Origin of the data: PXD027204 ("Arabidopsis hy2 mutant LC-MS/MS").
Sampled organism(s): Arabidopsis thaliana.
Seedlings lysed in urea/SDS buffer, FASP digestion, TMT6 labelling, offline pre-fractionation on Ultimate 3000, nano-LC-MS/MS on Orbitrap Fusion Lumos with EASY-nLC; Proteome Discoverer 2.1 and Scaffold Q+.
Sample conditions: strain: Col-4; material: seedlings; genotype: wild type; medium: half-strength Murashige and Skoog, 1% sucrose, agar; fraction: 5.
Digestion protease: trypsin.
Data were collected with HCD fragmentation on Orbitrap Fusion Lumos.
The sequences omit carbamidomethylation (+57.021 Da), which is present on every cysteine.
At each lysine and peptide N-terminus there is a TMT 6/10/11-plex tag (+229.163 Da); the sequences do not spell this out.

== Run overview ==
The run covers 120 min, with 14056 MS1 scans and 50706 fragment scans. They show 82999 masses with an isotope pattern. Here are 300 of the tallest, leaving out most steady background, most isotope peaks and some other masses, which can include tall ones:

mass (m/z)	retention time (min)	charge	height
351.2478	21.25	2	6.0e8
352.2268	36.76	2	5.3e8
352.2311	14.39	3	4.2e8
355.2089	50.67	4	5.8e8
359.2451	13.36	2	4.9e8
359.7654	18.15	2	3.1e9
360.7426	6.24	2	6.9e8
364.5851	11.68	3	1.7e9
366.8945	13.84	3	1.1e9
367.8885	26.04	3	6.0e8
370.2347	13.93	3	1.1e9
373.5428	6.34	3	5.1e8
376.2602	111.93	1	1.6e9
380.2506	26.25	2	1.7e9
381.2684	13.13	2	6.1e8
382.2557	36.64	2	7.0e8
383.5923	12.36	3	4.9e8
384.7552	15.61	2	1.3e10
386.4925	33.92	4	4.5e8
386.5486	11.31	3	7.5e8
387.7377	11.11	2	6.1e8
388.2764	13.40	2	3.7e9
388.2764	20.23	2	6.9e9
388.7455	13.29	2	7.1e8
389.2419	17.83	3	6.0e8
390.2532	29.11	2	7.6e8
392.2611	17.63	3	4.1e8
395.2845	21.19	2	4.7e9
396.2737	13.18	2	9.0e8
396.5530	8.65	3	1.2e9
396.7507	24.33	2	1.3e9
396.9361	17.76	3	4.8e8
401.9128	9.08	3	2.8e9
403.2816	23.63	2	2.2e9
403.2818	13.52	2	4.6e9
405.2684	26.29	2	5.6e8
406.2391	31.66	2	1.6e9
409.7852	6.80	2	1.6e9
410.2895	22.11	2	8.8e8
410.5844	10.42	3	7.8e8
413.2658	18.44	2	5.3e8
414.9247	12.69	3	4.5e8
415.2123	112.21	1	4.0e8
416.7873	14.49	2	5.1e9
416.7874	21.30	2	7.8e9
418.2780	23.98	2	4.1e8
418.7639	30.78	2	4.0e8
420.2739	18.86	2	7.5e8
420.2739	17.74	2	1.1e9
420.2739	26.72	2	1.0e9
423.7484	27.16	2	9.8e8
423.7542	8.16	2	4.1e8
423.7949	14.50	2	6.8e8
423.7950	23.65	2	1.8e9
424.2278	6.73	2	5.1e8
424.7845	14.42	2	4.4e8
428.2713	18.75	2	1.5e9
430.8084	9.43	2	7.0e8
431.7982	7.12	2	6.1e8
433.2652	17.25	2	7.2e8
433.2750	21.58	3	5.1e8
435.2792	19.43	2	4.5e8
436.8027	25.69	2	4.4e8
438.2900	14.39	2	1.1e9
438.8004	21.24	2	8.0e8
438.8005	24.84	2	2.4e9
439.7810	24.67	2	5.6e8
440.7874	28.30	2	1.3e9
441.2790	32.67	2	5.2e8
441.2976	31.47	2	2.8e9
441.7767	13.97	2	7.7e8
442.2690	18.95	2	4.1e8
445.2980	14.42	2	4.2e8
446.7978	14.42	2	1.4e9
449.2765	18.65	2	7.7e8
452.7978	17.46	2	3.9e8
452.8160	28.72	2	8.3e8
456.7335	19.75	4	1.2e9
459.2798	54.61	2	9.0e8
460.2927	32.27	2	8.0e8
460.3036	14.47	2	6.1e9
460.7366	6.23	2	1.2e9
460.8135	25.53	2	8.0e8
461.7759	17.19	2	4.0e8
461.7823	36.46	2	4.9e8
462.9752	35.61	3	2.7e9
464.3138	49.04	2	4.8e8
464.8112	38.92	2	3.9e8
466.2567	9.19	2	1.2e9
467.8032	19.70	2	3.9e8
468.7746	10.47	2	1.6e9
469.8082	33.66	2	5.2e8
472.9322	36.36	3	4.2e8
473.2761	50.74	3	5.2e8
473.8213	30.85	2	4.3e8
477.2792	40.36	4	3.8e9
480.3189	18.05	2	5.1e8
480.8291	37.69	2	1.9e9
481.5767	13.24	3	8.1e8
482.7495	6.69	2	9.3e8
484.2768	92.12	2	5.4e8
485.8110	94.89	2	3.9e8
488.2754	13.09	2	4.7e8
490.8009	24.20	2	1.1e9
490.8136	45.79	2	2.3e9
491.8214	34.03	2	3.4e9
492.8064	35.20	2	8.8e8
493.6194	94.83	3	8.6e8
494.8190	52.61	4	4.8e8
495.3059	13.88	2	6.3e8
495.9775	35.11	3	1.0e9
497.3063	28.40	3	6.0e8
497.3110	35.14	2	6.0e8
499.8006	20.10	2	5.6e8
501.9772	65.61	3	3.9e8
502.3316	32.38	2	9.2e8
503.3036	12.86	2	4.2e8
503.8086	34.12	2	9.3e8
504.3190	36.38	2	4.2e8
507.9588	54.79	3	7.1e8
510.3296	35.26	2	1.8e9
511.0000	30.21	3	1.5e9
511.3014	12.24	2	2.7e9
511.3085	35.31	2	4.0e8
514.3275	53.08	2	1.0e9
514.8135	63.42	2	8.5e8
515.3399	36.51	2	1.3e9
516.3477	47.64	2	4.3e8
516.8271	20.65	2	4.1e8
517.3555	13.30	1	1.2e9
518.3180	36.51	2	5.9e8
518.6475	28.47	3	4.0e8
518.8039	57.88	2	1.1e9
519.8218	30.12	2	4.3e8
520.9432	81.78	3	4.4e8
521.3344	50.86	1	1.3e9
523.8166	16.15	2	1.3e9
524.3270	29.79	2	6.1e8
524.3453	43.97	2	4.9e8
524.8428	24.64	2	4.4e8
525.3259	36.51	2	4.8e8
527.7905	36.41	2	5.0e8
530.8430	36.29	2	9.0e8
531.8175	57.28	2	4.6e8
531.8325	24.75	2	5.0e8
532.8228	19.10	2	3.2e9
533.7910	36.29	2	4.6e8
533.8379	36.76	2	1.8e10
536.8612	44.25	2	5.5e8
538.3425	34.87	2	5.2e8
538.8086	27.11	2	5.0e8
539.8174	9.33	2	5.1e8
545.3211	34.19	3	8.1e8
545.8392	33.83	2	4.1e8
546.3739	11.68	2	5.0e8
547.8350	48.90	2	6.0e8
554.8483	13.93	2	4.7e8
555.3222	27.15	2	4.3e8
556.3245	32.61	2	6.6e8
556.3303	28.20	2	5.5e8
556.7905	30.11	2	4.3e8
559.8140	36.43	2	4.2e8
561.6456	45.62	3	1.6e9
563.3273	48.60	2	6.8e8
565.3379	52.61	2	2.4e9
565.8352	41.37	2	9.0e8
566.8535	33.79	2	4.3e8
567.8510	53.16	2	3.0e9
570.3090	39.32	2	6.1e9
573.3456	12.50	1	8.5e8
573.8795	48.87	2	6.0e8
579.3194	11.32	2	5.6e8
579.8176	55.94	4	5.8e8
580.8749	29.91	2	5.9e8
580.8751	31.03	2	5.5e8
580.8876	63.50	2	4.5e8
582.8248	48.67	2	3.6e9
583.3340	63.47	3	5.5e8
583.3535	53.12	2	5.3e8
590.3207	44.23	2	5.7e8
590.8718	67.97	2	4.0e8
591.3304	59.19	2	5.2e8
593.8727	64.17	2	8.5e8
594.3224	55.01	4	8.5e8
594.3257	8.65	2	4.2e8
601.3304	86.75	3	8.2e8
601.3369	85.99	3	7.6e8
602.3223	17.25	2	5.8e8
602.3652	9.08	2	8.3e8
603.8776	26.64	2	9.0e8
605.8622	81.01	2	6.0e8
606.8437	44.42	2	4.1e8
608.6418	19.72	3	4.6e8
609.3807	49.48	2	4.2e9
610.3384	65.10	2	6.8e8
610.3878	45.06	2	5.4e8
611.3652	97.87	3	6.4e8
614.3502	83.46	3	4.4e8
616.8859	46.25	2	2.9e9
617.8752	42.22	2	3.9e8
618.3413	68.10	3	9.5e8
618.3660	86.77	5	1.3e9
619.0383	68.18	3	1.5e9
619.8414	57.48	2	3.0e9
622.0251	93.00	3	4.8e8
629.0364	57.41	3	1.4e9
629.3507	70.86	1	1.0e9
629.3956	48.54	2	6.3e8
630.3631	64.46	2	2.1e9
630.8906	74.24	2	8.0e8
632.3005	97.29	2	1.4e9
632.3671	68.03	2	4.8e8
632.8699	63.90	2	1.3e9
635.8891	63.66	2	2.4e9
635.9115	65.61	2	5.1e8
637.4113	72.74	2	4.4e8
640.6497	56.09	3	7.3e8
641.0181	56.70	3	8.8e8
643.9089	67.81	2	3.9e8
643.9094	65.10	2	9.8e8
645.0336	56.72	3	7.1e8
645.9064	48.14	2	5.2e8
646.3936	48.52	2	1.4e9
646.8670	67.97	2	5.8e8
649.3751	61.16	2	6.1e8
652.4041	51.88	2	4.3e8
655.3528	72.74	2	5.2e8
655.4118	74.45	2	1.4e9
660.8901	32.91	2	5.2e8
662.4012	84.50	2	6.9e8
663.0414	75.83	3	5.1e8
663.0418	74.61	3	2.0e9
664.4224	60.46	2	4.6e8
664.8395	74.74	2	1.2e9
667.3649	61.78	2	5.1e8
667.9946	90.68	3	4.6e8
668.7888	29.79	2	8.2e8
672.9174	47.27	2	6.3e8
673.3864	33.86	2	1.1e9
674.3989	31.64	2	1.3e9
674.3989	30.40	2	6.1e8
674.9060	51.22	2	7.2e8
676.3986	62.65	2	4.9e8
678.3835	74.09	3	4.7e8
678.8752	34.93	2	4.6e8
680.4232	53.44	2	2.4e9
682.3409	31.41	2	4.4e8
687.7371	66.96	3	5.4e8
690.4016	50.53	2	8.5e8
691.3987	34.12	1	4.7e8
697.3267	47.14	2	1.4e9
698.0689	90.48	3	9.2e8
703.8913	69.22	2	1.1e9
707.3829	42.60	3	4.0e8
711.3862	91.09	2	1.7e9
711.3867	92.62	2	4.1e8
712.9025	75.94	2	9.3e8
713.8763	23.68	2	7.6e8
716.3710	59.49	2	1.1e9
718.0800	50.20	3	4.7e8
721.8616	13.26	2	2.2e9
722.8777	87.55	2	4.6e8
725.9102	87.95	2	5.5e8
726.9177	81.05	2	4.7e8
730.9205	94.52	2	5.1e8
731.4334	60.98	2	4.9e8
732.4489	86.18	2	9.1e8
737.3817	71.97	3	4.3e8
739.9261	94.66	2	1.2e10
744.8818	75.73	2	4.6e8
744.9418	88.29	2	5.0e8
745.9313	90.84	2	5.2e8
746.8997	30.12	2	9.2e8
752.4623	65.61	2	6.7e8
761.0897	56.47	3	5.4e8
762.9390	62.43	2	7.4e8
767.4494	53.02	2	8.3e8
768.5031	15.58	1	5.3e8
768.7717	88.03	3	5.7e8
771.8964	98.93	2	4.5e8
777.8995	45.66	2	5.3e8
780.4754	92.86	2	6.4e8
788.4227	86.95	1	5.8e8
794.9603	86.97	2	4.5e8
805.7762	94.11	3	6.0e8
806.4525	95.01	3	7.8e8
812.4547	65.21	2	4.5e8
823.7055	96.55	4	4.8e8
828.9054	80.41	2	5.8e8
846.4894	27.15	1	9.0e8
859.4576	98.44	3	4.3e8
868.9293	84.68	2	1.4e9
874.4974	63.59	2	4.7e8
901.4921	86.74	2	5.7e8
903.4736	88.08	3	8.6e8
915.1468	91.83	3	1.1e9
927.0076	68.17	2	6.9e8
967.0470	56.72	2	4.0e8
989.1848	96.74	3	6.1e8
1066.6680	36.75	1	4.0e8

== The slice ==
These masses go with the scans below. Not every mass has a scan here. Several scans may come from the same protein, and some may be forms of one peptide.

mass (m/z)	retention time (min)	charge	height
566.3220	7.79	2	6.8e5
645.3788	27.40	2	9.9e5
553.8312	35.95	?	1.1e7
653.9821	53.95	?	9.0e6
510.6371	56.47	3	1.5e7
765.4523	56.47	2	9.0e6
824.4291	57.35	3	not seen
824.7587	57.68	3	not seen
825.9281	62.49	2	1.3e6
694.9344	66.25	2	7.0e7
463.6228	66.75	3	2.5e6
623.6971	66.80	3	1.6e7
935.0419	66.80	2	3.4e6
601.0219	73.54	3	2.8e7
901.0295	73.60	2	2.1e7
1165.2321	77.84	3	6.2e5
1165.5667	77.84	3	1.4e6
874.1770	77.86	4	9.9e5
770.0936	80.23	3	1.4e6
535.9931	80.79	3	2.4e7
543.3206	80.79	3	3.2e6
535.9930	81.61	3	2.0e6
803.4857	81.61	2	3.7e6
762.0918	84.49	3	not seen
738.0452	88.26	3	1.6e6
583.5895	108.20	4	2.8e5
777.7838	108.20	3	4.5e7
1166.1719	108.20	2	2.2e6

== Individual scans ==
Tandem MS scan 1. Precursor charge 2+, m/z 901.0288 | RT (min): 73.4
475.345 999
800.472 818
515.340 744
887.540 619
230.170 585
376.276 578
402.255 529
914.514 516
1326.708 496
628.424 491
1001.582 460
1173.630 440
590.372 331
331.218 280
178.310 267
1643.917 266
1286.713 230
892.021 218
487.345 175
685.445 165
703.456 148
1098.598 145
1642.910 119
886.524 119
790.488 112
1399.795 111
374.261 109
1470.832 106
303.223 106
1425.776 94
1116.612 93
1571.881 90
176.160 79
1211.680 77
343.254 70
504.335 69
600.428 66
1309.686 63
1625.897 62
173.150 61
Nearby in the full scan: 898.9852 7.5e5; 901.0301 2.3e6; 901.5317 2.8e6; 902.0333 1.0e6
Peptide call: TALLGDNPSIDVK, 99%
Protein: ATP synthase subunit gamma, mitochondrial (ATPC, Q96250)
Ions assigned:
230.170,intact tag
303.223,a_1
331.218,b_1
374.261,a_2
376.276,y_1
402.255,b_2
475.345,y_2
487.345,a_3
515.340,b_3
590.372,y_3
600.428,a_4
628.424,b_4
685.445,b_5
703.456,y_4
790.488,y_5
800.472,b_6
886.524,a_7
887.540,y_6
892.021,precursor-H2O(2+)
914.514,b_7
1001.582,y_7
1098.598,b_9
1116.612,y_8
1173.630,y_9
1211.680,b_10
1286.713,y_10
1309.686,b_11-NH3
1326.708,b_11
1399.795,y_11
1425.776,b_12
1470.832,y_12

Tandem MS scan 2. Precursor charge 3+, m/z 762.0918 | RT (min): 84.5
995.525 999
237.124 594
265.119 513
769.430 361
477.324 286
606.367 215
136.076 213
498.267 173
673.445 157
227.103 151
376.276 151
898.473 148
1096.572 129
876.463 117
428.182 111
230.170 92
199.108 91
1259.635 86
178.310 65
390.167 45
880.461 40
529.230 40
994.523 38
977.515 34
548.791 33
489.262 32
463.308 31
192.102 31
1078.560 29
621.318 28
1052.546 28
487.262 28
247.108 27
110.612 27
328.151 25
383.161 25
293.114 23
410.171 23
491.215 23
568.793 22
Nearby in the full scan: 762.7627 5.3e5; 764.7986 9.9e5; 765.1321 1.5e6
Peptide call: SGSSTLNPYAAAYVPLSK, 60%
Protein: Polyadenylate-binding protein-interacting protein 6 (CID6, Q6NQH9), if the peptide is right
Ions assigned:
136.076,imm Y
230.170,intact tag
376.276,y_1
463.308,y_2
673.445,y_4
876.463,b_7

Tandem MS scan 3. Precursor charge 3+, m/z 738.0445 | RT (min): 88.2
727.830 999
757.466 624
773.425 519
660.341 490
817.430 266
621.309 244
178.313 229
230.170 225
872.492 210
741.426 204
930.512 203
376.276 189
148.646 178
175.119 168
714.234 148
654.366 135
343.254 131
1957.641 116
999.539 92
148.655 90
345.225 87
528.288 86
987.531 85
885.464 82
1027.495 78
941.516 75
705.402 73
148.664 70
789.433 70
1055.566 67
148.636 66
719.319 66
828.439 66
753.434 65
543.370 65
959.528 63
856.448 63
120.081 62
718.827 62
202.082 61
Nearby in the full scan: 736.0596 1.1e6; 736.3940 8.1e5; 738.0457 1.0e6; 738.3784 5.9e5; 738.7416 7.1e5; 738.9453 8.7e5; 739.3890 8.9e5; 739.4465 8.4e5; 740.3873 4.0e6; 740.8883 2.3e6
Peptide call: no confident match

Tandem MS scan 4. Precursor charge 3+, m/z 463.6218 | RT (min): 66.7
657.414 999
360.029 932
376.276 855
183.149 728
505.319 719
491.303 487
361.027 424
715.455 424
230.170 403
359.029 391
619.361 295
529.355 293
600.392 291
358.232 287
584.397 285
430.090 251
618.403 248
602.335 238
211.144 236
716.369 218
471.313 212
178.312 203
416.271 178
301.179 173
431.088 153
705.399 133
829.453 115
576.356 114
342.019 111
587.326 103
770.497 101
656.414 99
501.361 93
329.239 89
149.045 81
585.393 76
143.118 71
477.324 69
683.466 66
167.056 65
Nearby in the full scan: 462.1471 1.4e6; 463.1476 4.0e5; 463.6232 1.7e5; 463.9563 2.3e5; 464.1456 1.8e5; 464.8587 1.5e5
Peptide call: VSLAGLQDK, 99%
Protein: Enoyl-CoA hydratase 2, peroxisomal (ECH2, Q8VYI3)
Ions assigned:
230.170,intact tag
301.179,y_3-H2O(2+)
329.239,b_1
376.276,y_1
416.271,b_2
491.303,y_2
501.361,a_3
529.355,b_3
600.392,b_4
602.335,y_3-NH3
619.361,y_3
657.414,b_5
770.497,b_6
Probable co-eluting peptide: LQLVEAEK (3+, m/z 463.29): b_2 471.313, y_2 505.319, y_3 576.356, b_3 584.397, b_4 683.466, y_4 705.399

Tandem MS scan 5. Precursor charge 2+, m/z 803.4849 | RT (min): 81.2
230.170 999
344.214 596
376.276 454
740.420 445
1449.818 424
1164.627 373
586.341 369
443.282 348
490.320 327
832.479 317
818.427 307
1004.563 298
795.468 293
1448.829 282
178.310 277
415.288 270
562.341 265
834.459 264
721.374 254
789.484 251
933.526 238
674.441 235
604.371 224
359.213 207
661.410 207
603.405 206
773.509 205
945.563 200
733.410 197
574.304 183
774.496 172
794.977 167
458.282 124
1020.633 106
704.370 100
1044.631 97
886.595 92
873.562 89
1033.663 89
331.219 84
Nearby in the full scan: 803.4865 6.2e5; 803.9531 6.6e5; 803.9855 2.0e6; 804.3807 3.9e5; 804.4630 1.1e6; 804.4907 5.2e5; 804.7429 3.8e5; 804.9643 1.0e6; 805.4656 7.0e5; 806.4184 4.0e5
Peptide call: EVQFVIVGEK, 99%
Protein: ATP synthase subunit gamma, mitochondrial (ATPC, Q96250)
Ions assigned:
230.170,intact tag
331.219,a_1
359.213,b_1
376.276,y_1
458.282,b_2
562.341,y_3
586.341,b_3
661.410,y_4
733.410,b_4
774.496,y_5
794.977,precursor-NH3(2+)
832.479,b_5
873.562,y_6
945.563,b_6
1020.633,y_7
1044.631,b_7

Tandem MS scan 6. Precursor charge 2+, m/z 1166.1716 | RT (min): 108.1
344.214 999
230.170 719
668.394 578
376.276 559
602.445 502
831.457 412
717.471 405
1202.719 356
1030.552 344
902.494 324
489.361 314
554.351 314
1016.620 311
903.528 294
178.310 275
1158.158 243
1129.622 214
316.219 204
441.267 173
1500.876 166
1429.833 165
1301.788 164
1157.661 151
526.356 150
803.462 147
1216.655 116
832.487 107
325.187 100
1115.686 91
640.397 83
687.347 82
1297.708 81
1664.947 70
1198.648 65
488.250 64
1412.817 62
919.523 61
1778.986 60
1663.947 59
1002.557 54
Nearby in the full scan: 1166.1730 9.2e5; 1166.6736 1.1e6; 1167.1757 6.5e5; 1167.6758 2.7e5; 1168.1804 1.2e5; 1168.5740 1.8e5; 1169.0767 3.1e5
Peptide call: NPLNYAQVSVLADDILK, 99%
Protein: ATP synthase subunit gamma, mitochondrial (ATPC, Q96250)
Ions assigned:
230.170,intact tag
316.219,a_1
325.187,PLN internal
344.214,b_1
376.276,y_1
441.267,b_2
488.250,PLNY internal
489.361,y_2
526.356,a_3
554.351,b_3
602.445,y_3
640.397,a_4
668.394,b_4
687.347,PLNYAQ internal
717.471,y_4
803.462,a_5
831.457,b_5
902.494,b_6
903.528,y_6
1002.557,a_7
1016.620,y_7
1030.552,b_7
1115.686,y_8
1129.622,b_8
1157.661,precursor-NH3(2+)
1158.158,precursor-NH3(2+) 13C
1198.648,b_9-H2O
1202.719,y_9
1216.655,b_9
1297.708,b_10-H2O
1301.788,y_10
1412.817,y_11-NH3
1500.876,y_12
1663.947,y_13
1664.947,y_13 13C

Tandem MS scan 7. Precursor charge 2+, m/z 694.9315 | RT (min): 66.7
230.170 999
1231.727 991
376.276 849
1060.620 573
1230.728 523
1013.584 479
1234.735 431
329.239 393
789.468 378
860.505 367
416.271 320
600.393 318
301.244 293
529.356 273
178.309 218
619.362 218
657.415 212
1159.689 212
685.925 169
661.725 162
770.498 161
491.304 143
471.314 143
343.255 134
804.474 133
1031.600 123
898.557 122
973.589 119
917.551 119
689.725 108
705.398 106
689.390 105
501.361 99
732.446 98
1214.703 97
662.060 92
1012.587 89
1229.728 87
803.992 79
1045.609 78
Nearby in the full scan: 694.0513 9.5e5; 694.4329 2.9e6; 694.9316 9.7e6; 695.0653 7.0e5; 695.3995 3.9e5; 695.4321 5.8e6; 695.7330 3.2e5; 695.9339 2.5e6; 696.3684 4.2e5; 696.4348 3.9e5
Same neutral mass as scan 4, in a different charge state and at about the same time. The peaks in common include scan 4's b_2, b_3, b_4, b_5, b_6, y_1, y_2 and y_3.
Peptide call: VSLAGLQDK, 99%
Protein: Enoyl-CoA hydratase 2, peroxisomal (ECH2, Q8VYI3)
Ions assigned:
230.170,intact tag
301.244,a_1
329.239,b_1
376.276,y_1
416.271,b_2
491.304,y_2
501.361,a_3
529.356,b_3
600.393,b_4
619.362,y_3
657.415,b_5
685.925,precursor-H2O(2+)
732.446,y_4
770.498,b_6
789.468,y_5
860.505,y_6
898.557,b_7
973.589,y_7
1013.584,b_8
1060.620,y_8
Probable co-eluting peptide: LQLVEAEK (2+, m/z 694.43): b_2 471.314, y_4 705.398, y_6 917.551, b_7 1012.587, y_7 1045.609

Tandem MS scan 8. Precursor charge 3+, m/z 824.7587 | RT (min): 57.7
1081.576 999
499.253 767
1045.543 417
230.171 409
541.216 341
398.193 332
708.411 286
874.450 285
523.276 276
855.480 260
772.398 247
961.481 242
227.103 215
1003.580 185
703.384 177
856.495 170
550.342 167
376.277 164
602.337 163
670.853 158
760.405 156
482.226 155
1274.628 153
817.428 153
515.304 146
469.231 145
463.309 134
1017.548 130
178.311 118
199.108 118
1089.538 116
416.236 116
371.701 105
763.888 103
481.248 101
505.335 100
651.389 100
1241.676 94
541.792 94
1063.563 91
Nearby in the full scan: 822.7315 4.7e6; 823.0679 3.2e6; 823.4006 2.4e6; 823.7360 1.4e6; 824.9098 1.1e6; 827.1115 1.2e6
Peptide call: ADVSTGGGSQTTVPEFGTSSK selected as M+1, 85%
Protein: Protein MODIFIER OF SNC1 1 (MOS1, Q9SB63)
Ions assigned:
199.108,PE-CO internal
227.103,PE internal
230.171,intact tag
376.277,y_1
416.236,b_2
463.309,y_2
515.304,b_3
550.342,y_3
602.337,b_4
651.389,y_4
703.384,b_5
708.411,y_5
760.405,b_6
817.428,b_7
855.480,y_6
874.450,b_8
961.481,b_9
1063.563,y_8-H2O
1081.576,y_8
1089.538,b_10

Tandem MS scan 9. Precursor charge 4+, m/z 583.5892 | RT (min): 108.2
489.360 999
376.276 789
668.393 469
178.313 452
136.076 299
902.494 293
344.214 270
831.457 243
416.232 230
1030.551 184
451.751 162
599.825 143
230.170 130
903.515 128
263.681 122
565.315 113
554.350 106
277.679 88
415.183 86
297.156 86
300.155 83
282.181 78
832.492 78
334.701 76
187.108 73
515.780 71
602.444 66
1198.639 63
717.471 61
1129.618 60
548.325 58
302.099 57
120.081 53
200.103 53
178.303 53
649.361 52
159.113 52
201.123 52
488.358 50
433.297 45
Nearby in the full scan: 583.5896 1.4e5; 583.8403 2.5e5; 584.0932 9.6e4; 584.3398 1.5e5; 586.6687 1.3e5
Same neutral mass as scan 6, at another charge and at about the same time. The peaks in common include scan 6's b_5, b_6, b_7, b_8, y_1, y_2, y_3 and y_4.
Peptide call: NPLNYAQVSVLADDILK, 99%
Protein: ATP synthase subunit gamma, mitochondrial (ATPC, Q96250)
Ions assigned:
136.076,imm Y
159.113,VS-CO internal
187.108,VS internal
200.103,AQ internal
230.170,intact tag
300.155,LAD internal
302.099,ADD internal
344.214,b_1
376.276,y_1
415.183,LADD internal
489.360,y_2
554.350,b_3
602.444,y_3
668.393,b_4
717.471,y_4
831.457,b_5
832.492,y_5
902.494,b_6
1030.551,b_7
1129.618,b_8
1198.639,b_9-H2O

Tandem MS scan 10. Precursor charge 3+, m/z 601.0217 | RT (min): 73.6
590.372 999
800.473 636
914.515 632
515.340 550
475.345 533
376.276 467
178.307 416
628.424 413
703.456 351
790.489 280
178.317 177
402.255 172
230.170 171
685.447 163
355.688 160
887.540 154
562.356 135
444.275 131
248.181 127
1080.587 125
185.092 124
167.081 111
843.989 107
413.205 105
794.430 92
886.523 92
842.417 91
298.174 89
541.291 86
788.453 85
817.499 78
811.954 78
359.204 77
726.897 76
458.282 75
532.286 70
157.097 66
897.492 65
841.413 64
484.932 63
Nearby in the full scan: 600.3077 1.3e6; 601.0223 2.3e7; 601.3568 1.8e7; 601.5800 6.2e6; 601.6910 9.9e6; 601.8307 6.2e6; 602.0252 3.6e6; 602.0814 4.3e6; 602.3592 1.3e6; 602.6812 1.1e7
Same neutral mass as scan 1, at another charge and at about the same time. The peaks in common include scan 1's b_6, b_7, y_1, y_2, y_3, y_4, y_5 and y_6.
Peptide call: TALLGDNPSIDVK, 99%
Protein: ATP synthase subunit gamma, mitochondrial (ATPC, Q96250)
Ions assigned:
157.097,PS-CO internal
167.081,PS-H2O internal
185.092,PS internal
230.170,intact tag
298.174,PSI internal
376.276,y_1
402.255,b_2
413.205,PSID internal
444.275,y_6(2+)
475.345,y_2
515.340,b_3
590.372,y_3
628.424,b_4
685.447,b_5
703.456,y_4
790.489,y_5
800.473,b_6
886.523,a_7
887.540,y_6
897.492,b_7-NH3
914.515,b_7
1080.587,b_9-H2O

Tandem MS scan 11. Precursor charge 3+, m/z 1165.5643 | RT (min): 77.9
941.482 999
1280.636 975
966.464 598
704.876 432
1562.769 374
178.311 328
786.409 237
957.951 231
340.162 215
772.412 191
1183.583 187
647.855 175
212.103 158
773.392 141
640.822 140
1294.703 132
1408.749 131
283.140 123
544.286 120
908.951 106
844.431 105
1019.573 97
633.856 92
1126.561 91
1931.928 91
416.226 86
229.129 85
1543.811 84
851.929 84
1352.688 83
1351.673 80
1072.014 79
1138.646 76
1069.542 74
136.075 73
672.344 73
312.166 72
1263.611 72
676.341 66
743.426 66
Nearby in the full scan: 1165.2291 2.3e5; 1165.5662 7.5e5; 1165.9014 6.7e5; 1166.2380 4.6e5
Peptide call: VREELYFQNYMNDPNAPGGQPATQQSGPR selected as M+1, 99%
Protein: Serrate RNA effector molecule (SE, Q9ZVD0)
Ions assigned:
136.075,imm Y
212.103,PN internal
283.140,PNA internal
312.166,y_3-NH3
340.162,NAPG internal
416.226,y_4
544.286,y_5
640.822,y_13(2+)
647.855,b_8(2+)
672.344,y_6
676.341,y_14(2+)
704.876,b_9(2+)
743.426,b_4
773.392,y_7
786.409,b_10(2+)
844.431,y_8
851.929,b_11(2+)
908.951,b_12(2+)
941.482,y_9
957.951,b_13-NH3(2+)
966.464,b_13(2+)
1019.573,b_6
1069.542,y_10
1072.014,b_15(2+)
1126.561,y_11
1183.583,y_12
1263.611,y_13-NH3
1280.636,y_13
1294.703,b_8
1351.673,y_14
1352.688,y_14 13C
1408.749,b_9
1562.769,y_16
1931.928,b_13

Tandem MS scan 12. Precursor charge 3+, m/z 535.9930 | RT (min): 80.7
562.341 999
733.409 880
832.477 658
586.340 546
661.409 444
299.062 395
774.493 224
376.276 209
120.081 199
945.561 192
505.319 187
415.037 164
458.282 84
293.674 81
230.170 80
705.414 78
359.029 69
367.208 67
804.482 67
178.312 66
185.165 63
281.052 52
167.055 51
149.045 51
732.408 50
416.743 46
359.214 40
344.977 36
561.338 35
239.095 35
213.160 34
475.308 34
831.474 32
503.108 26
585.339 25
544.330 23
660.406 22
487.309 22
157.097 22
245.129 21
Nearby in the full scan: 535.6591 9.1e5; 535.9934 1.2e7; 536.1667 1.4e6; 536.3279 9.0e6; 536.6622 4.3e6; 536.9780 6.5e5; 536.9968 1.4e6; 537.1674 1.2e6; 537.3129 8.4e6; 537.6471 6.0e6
The same neutral mass as scan 5, at another charge. Recurring here: scan 5's b_3, b_4, b_5, b_6, y_1, y_3, y_4 and y_5.
Peptide call: EVQFVIVGEK, 99%
Protein: ATP synthase subunit gamma, mitochondrial (ATPC, Q96250)
Ions assigned:
120.081,imm F
157.097,VG internal
185.165,VI-CO internal
213.160,VI internal
230.170,intact tag
359.214,b_1
376.276,y_1
458.282,b_2
487.309,y_2-H2O
505.319,y_2
544.330,y_3-H2O
562.341,y_3
586.340,b_3
661.409,y_4
705.414,a_4
733.409,b_4
774.493,y_5
804.482,a_5
832.477,b_5
945.561,b_6

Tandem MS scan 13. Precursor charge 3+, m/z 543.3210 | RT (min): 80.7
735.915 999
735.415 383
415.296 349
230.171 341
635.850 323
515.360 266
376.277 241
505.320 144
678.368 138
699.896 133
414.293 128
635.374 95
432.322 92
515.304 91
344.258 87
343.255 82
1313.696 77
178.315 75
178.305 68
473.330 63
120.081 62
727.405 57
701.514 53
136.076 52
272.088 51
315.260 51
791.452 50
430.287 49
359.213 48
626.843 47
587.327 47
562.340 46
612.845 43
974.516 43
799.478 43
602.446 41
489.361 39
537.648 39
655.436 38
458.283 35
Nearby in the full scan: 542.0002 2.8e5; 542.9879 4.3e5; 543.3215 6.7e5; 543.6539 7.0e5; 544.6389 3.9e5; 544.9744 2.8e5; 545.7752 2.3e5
Peptide call: none found

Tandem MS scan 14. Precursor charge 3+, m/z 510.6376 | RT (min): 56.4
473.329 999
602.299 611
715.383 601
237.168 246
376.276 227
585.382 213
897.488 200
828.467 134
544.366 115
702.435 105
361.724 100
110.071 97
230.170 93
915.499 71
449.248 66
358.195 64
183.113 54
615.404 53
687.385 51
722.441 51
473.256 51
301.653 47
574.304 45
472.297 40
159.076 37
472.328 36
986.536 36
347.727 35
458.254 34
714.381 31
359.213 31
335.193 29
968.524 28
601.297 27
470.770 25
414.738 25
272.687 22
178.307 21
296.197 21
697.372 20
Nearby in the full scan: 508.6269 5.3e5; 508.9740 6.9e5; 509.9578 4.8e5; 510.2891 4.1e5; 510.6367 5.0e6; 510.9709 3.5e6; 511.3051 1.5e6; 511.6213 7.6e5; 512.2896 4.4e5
Peptide call: ENELLSAAPK, 99%
Protein: Serrate RNA effector molecule (SE, Q9ZVD0)
Ions assigned:
159.076,SA internal
230.170,intact tag
237.168,y_2(2+)
272.687,y_3(2+)
359.213,b_1
376.276,y_1
473.256,b_2
473.329,y_2
544.366,y_3
574.304,a_3
602.299,b_3
615.404,y_4
687.385,a_4
697.372,b_4-H2O
702.435,y_5
715.383,b_4
828.467,b_5
897.488,b_6-H2O
915.499,b_6
968.524,b_7-H2O
986.536,b_7

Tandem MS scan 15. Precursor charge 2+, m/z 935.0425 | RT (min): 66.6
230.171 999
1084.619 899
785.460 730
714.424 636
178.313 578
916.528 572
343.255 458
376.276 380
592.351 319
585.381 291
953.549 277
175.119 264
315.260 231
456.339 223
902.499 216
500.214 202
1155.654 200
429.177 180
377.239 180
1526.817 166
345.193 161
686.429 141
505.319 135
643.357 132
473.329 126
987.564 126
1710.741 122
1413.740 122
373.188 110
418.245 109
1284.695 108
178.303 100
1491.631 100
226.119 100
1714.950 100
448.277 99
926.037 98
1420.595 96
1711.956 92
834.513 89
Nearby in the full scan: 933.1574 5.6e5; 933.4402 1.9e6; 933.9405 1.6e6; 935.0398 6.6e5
Peptide call: IIEEAPAPNISEK, 99%
Protein: Methylcrotonoyl-CoA carboxylase subunit alpha, mitochondrial (MCCA, Q42523)
Ions assigned:
230.171,intact tag
315.260,a_1
343.255,b_1
376.276,y_1
456.339,b_2
505.319,y_2
585.381,b_3
592.351,y_3
686.429,a_4
714.424,b_4
785.460,b_5
916.528,y_6
926.037,precursor-H2O(2+)
953.549,b_7
987.564,y_7
1084.619,y_8
1155.654,y_9
1284.695,y_10
1413.740,y_11
1526.817,y_12

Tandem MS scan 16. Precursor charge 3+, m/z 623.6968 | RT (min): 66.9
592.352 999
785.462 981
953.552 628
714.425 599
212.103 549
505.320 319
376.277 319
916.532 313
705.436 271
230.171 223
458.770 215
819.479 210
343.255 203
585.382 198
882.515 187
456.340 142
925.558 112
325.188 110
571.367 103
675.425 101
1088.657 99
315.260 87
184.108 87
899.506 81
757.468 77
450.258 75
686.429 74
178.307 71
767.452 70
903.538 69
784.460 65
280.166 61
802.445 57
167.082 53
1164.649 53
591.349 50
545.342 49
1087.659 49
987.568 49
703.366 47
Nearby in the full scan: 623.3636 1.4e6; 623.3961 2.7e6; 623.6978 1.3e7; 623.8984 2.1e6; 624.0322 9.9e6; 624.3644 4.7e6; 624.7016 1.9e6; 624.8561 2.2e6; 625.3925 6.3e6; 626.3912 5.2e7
The same neutral mass as scan 15, in a different charge state and at about the same time. The peaks in common include scan 15's b_4, b_5, b_7, y_1, y_2, y_3, y_6 and y_7.
Peptide call: IIEEAPAPNISEK, 99%
Protein: Methylcrotonoyl-CoA carboxylase subunit alpha, mitochondrial (MCCA, Q42523)
Ions assigned:
184.108,PN-CO internal
212.103,PN internal
230.171,intact tag
315.260,a_1
325.188,PNI internal
343.255,b_1
376.277,y_1
450.258,y_6-NH3(2+)
456.340,b_2
458.770,y_6(2+)
505.320,y_2
585.382,b_3
592.352,y_3
686.429,a_4
705.436,y_4
714.425,b_4
757.468,a_5
767.452,b_5-H2O
785.462,b_5
802.445,y_5-NH3
819.479,y_5
882.515,b_6
899.506,y_6-NH3
916.532,y_6
925.558,a_7
953.552,b_7
987.568,y_7
1164.649,b_9

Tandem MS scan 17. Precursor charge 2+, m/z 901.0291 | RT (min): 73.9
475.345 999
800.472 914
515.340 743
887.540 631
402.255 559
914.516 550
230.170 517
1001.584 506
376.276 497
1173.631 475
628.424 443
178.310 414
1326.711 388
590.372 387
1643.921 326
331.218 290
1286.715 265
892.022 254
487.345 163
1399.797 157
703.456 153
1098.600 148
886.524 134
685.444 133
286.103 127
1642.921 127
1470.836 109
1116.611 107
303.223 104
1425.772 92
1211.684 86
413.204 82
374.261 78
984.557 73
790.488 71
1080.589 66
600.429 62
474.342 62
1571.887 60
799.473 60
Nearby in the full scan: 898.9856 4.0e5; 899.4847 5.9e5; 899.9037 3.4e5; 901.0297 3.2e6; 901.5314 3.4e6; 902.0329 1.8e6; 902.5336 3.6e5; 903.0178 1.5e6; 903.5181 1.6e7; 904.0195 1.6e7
Same neutral mass as scan 10, in a different charge state and at about the same time. Shared peaks include that scan's b_6, b_7, y_1, y_2, y_3, y_4, y_5 and y_6.
Peptide call: TALLGDNPSIDVK, 99%
Protein: ATP synthase subunit gamma, mitochondrial (ATPC, Q96250)
Ions assigned:
230.170,intact tag
303.223,a_1
331.218,b_1
374.261,a_2
376.276,y_1
402.255,b_2
413.204,PSID internal
475.345,y_2
487.345,a_3
515.340,b_3
590.372,y_3
600.429,a_4
628.424,b_4
685.444,b_5
703.456,y_4
790.488,y_5
800.472,b_6
886.524,a_7
887.540,y_6
892.022,precursor-H2O(2+)
914.516,b_7
984.557,y_7-NH3
1001.584,y_7
1080.589,b_9-H2O
1098.600,b_9
1116.611,y_8
1173.631,y_9
1211.684,b_10
1286.715,y_10
1326.711,b_11
1399.797,y_11
1425.772,b_12
1470.836,y_12

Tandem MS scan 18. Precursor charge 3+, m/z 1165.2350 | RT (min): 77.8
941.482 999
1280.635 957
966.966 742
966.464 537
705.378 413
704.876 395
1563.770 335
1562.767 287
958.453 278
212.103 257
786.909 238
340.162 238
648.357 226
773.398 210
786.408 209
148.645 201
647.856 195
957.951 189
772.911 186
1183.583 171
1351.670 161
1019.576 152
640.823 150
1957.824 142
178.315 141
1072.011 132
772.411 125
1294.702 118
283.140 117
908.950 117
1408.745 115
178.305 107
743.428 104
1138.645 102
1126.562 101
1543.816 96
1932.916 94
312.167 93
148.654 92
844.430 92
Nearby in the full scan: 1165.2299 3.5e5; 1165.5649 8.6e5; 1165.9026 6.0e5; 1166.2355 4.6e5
Peptide call: VREELYFQNYMNDPNAPGGQPATQQSGPR, 99%
Protein: Serrate RNA effector molecule (SE, Q9ZVD0)
Ions assigned:
212.103,PN internal
283.140,PNA internal
312.167,y_3-NH3
340.162,NAPG internal
640.823,y_13(2+)
647.856,b_8(2+)
648.357,b_8(2+) 13C
704.876,b_9(2+)
705.378,b_9(2+) 13C
743.428,b_4
773.398,y_7
786.408,b_10(2+)
786.909,b_10(2+) 13C
844.430,y_8
908.950,b_12(2+)
941.482,y_9
957.951,b_13-NH3(2+)
958.453,b_13-NH3(2+) 13C
966.464,b_13(2+)
966.966,b_13(2+) 13C
1019.576,b_6
1072.011,b_15(2+)
1126.562,y_11
1183.583,y_12
1280.635,y_13
1294.702,b_8
1351.670,y_14
1408.745,b_9
1562.767,y_16
1563.770,y_16 13C

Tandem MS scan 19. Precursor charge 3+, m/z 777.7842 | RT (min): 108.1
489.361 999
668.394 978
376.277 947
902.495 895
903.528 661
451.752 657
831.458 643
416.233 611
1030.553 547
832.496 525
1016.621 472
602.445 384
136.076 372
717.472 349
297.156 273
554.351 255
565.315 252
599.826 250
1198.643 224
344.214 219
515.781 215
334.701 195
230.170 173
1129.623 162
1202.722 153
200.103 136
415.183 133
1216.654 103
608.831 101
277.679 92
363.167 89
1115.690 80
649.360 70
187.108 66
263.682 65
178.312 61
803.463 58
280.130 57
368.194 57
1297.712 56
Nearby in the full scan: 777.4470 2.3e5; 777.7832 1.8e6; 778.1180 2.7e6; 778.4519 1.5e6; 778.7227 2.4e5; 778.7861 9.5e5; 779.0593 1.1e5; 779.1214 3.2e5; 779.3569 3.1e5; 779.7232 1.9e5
The same neutral mass as scan 6, at another charge and at about the same time. Recurring here: scan 6's b_9, y_1, y_2, y_3, y_4, y_7, y_8 and y_9.
Peptide call: NPLNYAQVSVLADDILK, 99%
Protein: ATP synthase subunit gamma, mitochondrial (ATPC, Q96250)
Ions assigned:
136.076,imm Y
187.108,VS internal
200.103,AQ internal
230.170,intact tag
344.214,b_1
363.167,YAQ internal
376.277,y_1
415.183,LADD internal
489.361,y_2
554.351,b_3
602.445,y_3
668.394,b_4
717.472,y_4
803.463,a_5
831.458,b_5
832.496,y_5
902.495,b_6
1016.621,y_7
1030.553,b_7
1115.690,y_8
1129.623,b_8
1198.643,b_9-H2O
1202.722,y_9
1216.654,b_9
1297.712,b_10-H2O

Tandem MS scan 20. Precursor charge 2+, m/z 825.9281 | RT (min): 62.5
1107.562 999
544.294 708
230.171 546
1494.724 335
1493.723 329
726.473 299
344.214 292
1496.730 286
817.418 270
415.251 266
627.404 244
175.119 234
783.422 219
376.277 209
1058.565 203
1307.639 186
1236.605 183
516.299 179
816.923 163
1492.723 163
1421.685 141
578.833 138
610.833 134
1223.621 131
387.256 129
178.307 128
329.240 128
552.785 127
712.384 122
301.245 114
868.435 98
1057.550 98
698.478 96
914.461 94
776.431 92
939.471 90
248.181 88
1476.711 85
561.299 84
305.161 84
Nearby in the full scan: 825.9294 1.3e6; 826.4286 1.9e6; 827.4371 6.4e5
Peptide call: NAEPAAMGGTSIFR, 99%
Protein: Protein MODIFIER OF SNC1 1 (MOS1, Q9SB63)
Ions assigned:
175.119,y_1
230.171,intact tag
305.161,y_2-NH3
344.214,b_1
387.256,a_2
415.251,b_2
516.299,a_3
544.294,b_3
712.384,b_5
783.422,b_6
816.923,precursor-H2O(2+)
817.418,precursor-NH3(2+)
868.435,y_8
914.461,b_7
939.471,y_9
1107.562,y_11
1236.605,y_12
1307.639,y_13

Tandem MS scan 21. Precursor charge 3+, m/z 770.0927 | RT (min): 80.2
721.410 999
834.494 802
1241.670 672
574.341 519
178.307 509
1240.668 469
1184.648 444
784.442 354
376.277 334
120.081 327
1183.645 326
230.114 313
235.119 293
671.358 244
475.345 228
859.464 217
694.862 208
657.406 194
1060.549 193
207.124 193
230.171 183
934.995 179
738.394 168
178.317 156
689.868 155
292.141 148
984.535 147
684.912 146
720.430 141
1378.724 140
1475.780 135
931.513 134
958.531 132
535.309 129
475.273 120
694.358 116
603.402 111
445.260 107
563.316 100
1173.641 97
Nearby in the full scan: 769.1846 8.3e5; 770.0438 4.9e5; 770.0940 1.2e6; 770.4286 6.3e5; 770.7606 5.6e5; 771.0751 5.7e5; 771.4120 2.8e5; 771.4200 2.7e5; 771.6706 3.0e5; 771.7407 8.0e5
Peptide call: SSAVFIPHGPGAVSDVAAQIR, 90%
Protein: Hypersensitive-induced response protein 3 (HIR3, Q9SRH6)
Ions assigned:
120.081,imm F
230.171,intact tag
292.141,PHG internal
475.273,b_3
563.316,b_9(2+)
574.341,b_4
657.406,y_6
721.410,b_5
834.494,b_6
859.464,y_8
958.531,y_9
1183.645,y_12
1184.648,y_12 13C
1240.668,y_13
1241.670,y_13 13C

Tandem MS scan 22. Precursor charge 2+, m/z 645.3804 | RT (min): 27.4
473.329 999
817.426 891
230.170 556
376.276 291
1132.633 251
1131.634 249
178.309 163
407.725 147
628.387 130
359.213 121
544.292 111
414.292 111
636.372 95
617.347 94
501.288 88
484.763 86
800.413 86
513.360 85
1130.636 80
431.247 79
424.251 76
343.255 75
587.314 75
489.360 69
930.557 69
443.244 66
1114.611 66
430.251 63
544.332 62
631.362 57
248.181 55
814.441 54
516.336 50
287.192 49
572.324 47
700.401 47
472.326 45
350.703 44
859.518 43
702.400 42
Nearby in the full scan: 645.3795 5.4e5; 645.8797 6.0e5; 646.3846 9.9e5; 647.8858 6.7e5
Peptide call: GSGISADPK, 99%
Protein: Protein MODIFIER OF SNC1 1 (MOS1, Q9SB63)
Ions assigned:
230.170,intact tag
287.192,b_1
376.276,y_1
431.247,b_3
473.329,y_2
516.336,a_4
544.332,b_4
631.362,b_5
636.372,precursor-H2O(2+)
702.400,b_6
817.426,b_7
859.518,y_6

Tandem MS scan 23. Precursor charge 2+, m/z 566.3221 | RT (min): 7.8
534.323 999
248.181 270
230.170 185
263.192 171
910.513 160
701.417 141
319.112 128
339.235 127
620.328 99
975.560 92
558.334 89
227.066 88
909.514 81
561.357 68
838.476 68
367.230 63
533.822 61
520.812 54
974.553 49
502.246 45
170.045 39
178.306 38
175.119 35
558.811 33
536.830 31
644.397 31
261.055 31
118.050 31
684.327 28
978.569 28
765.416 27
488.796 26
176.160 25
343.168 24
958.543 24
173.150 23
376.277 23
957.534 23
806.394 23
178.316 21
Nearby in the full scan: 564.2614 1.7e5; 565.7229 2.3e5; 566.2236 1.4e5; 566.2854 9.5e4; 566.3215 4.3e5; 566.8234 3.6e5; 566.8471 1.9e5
Peptide call: HGM(ox)GGAK, 65%
Protein: Serrate RNA effector molecule (SE, Q9ZVD0), if the peptide is right
Ions assigned:
230.170,intact tag
339.235,a_1
343.168,b_5(2+)
367.230,b_1
376.277,y_1
534.323,precursor-CH4SO(2+)
561.357,y_4
644.397,y_5-CH4SO
701.417,y_6-CH4SO
765.416,y_6

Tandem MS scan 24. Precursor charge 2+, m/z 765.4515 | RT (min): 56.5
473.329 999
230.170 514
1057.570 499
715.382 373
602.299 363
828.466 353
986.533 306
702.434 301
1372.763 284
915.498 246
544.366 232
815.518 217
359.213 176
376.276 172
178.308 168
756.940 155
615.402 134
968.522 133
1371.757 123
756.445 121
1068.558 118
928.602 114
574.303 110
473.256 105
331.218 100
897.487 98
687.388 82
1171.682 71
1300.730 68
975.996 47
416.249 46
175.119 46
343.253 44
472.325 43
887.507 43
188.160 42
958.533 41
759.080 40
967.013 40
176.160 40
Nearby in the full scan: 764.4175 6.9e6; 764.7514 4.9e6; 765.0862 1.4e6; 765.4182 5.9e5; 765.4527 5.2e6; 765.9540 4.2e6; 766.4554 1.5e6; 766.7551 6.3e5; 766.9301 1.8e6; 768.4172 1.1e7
Same neutral mass as scan 14, in a different charge state and at about the same time. The peaks in common include scan 14's b_5, b_6, b_7, y_1, y_2, y_3, y_4 and y_5.
Peptide call: ENELLSAAPK, 99%
Protein: Serrate RNA effector molecule (SE, Q9ZVD0)
Ions assigned:
230.170,intact tag
331.218,a_1
359.213,b_1
376.276,y_1
473.256,b_2
473.329,y_2
544.366,y_3
574.303,a_3
602.299,b_3
615.402,y_4
687.388,a_4
702.434,y_5
715.382,b_4
756.445,precursor-H2O(2+)
756.940,precursor-NH3(2+)
815.518,y_6
828.466,b_5
887.507,a_6
897.487,b_6-H2O
915.498,b_6
928.602,y_7
968.522,b_7-H2O
986.533,b_7
1057.570,b_8
1171.682,y_9

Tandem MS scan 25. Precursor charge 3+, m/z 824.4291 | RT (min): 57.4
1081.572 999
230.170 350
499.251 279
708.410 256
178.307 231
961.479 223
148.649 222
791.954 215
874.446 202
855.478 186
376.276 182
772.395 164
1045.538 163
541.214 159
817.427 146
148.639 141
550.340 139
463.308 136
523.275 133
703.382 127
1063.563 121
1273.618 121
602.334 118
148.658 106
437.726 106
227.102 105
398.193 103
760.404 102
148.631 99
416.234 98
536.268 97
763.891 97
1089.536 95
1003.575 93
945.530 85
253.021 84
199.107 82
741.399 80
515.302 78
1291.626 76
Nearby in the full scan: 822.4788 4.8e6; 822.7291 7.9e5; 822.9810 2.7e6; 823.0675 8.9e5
Peptide call: ADVSTGGGSQTTVPEFGTSSK, 99%
Protein: Protein MODIFIER OF SNC1 1 (MOS1, Q9SB63)
Ions assigned:
199.107,PE-CO internal
227.102,PE internal
230.170,intact tag
376.276,y_1
416.234,b_2
463.308,y_2
515.302,b_3
550.340,y_3
602.334,b_4
703.382,b_5
708.410,y_5
760.404,b_6
817.427,b_7
855.478,y_6
874.446,b_8
961.479,b_9
1063.563,y_8-H2O
1081.572,y_8
1089.536,b_10
1273.618,b_12-H2O
1291.626,b_12

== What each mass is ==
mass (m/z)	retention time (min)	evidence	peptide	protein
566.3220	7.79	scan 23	HGM(ox)GGAK (uncertain)	SE, if the peptide is right
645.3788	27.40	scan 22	GSGISADPK	MOS1
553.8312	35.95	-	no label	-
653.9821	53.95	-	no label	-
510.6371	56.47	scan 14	ENELLSAAPK	SE
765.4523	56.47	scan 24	ENELLSAAPK	SE
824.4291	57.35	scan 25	ADVSTGGGSQTTVPEFGTSSK	MOS1
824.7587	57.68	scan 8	ADVSTGGGSQTTVPEFGTSSK selected as M+1	MOS1
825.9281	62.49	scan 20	NAEPAAMGGTSIFR	MOS1
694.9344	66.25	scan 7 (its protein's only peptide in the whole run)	VSLAGLQDK	ECH2 (rests on one peptide)
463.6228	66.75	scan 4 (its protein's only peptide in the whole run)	VSLAGLQDK	ECH2 (rests on one peptide)
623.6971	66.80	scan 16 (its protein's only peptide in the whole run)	IIEEAPAPNISEK	MCCA (rests on one peptide)
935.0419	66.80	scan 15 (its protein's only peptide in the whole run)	IIEEAPAPNISEK	MCCA (rests on one peptide)
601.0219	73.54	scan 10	TALLGDNPSIDVK	ATPC
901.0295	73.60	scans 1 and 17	TALLGDNPSIDVK	ATPC
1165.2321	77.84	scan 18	VREELYFQNYMNDPNAPGGQPATQQSGPR	SE
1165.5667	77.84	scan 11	VREELYFQNYMNDPNAPGGQPATQQSGPR selected as M+1	SE
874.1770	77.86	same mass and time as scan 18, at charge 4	VREELYFQNYMNDPNAPGGQPATQQSGPR	SE
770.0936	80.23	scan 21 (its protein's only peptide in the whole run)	SSAVFIPHGPGAVSDVAAQIR	HIR3 (rests on one peptide)
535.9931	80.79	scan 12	EVQFVIVGEK	ATPC
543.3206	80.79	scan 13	no label	-
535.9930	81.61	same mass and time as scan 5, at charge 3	EVQFVIVGEK	ATPC
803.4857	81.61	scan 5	EVQFVIVGEK	ATPC
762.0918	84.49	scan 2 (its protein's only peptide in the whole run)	SGSSTLNPYAAAYVPLSK (uncertain)	CID6, if the peptide is right (rests on one peptide)
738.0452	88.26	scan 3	no label	-
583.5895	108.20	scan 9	NPLNYAQVSVLADDILK	ATPC
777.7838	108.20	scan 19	NPLNYAQVSVLADDILK	ATPC
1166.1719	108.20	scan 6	NPLNYAQVSVLADDILK	ATPC

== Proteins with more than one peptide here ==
- Scans 1, 5, 6, 9, 10, 12, 17 and 19: 3 peptides of ATP synthase subunit gamma, mitochondrial (ATPC, Q96250). These scans cover residues 91-103, 141-150 and 173-189 of its 325 residues.
- Scans 8, 20, 22 and 25: 3 peptides of Protein MODIFIER OF SNC1 1 (MOS1, Q9SB63). These scans cover residues 581-594, 659-667 and 974-994 of its 1412 residues.
- Scans 11, 14, 18 and 24: 2 peptides of Serrate RNA effector molecule (SE, Q9ZVD0). These scans cover residues 319-328 and 534-562 of its 720 residues. Scan 23 may belong here too.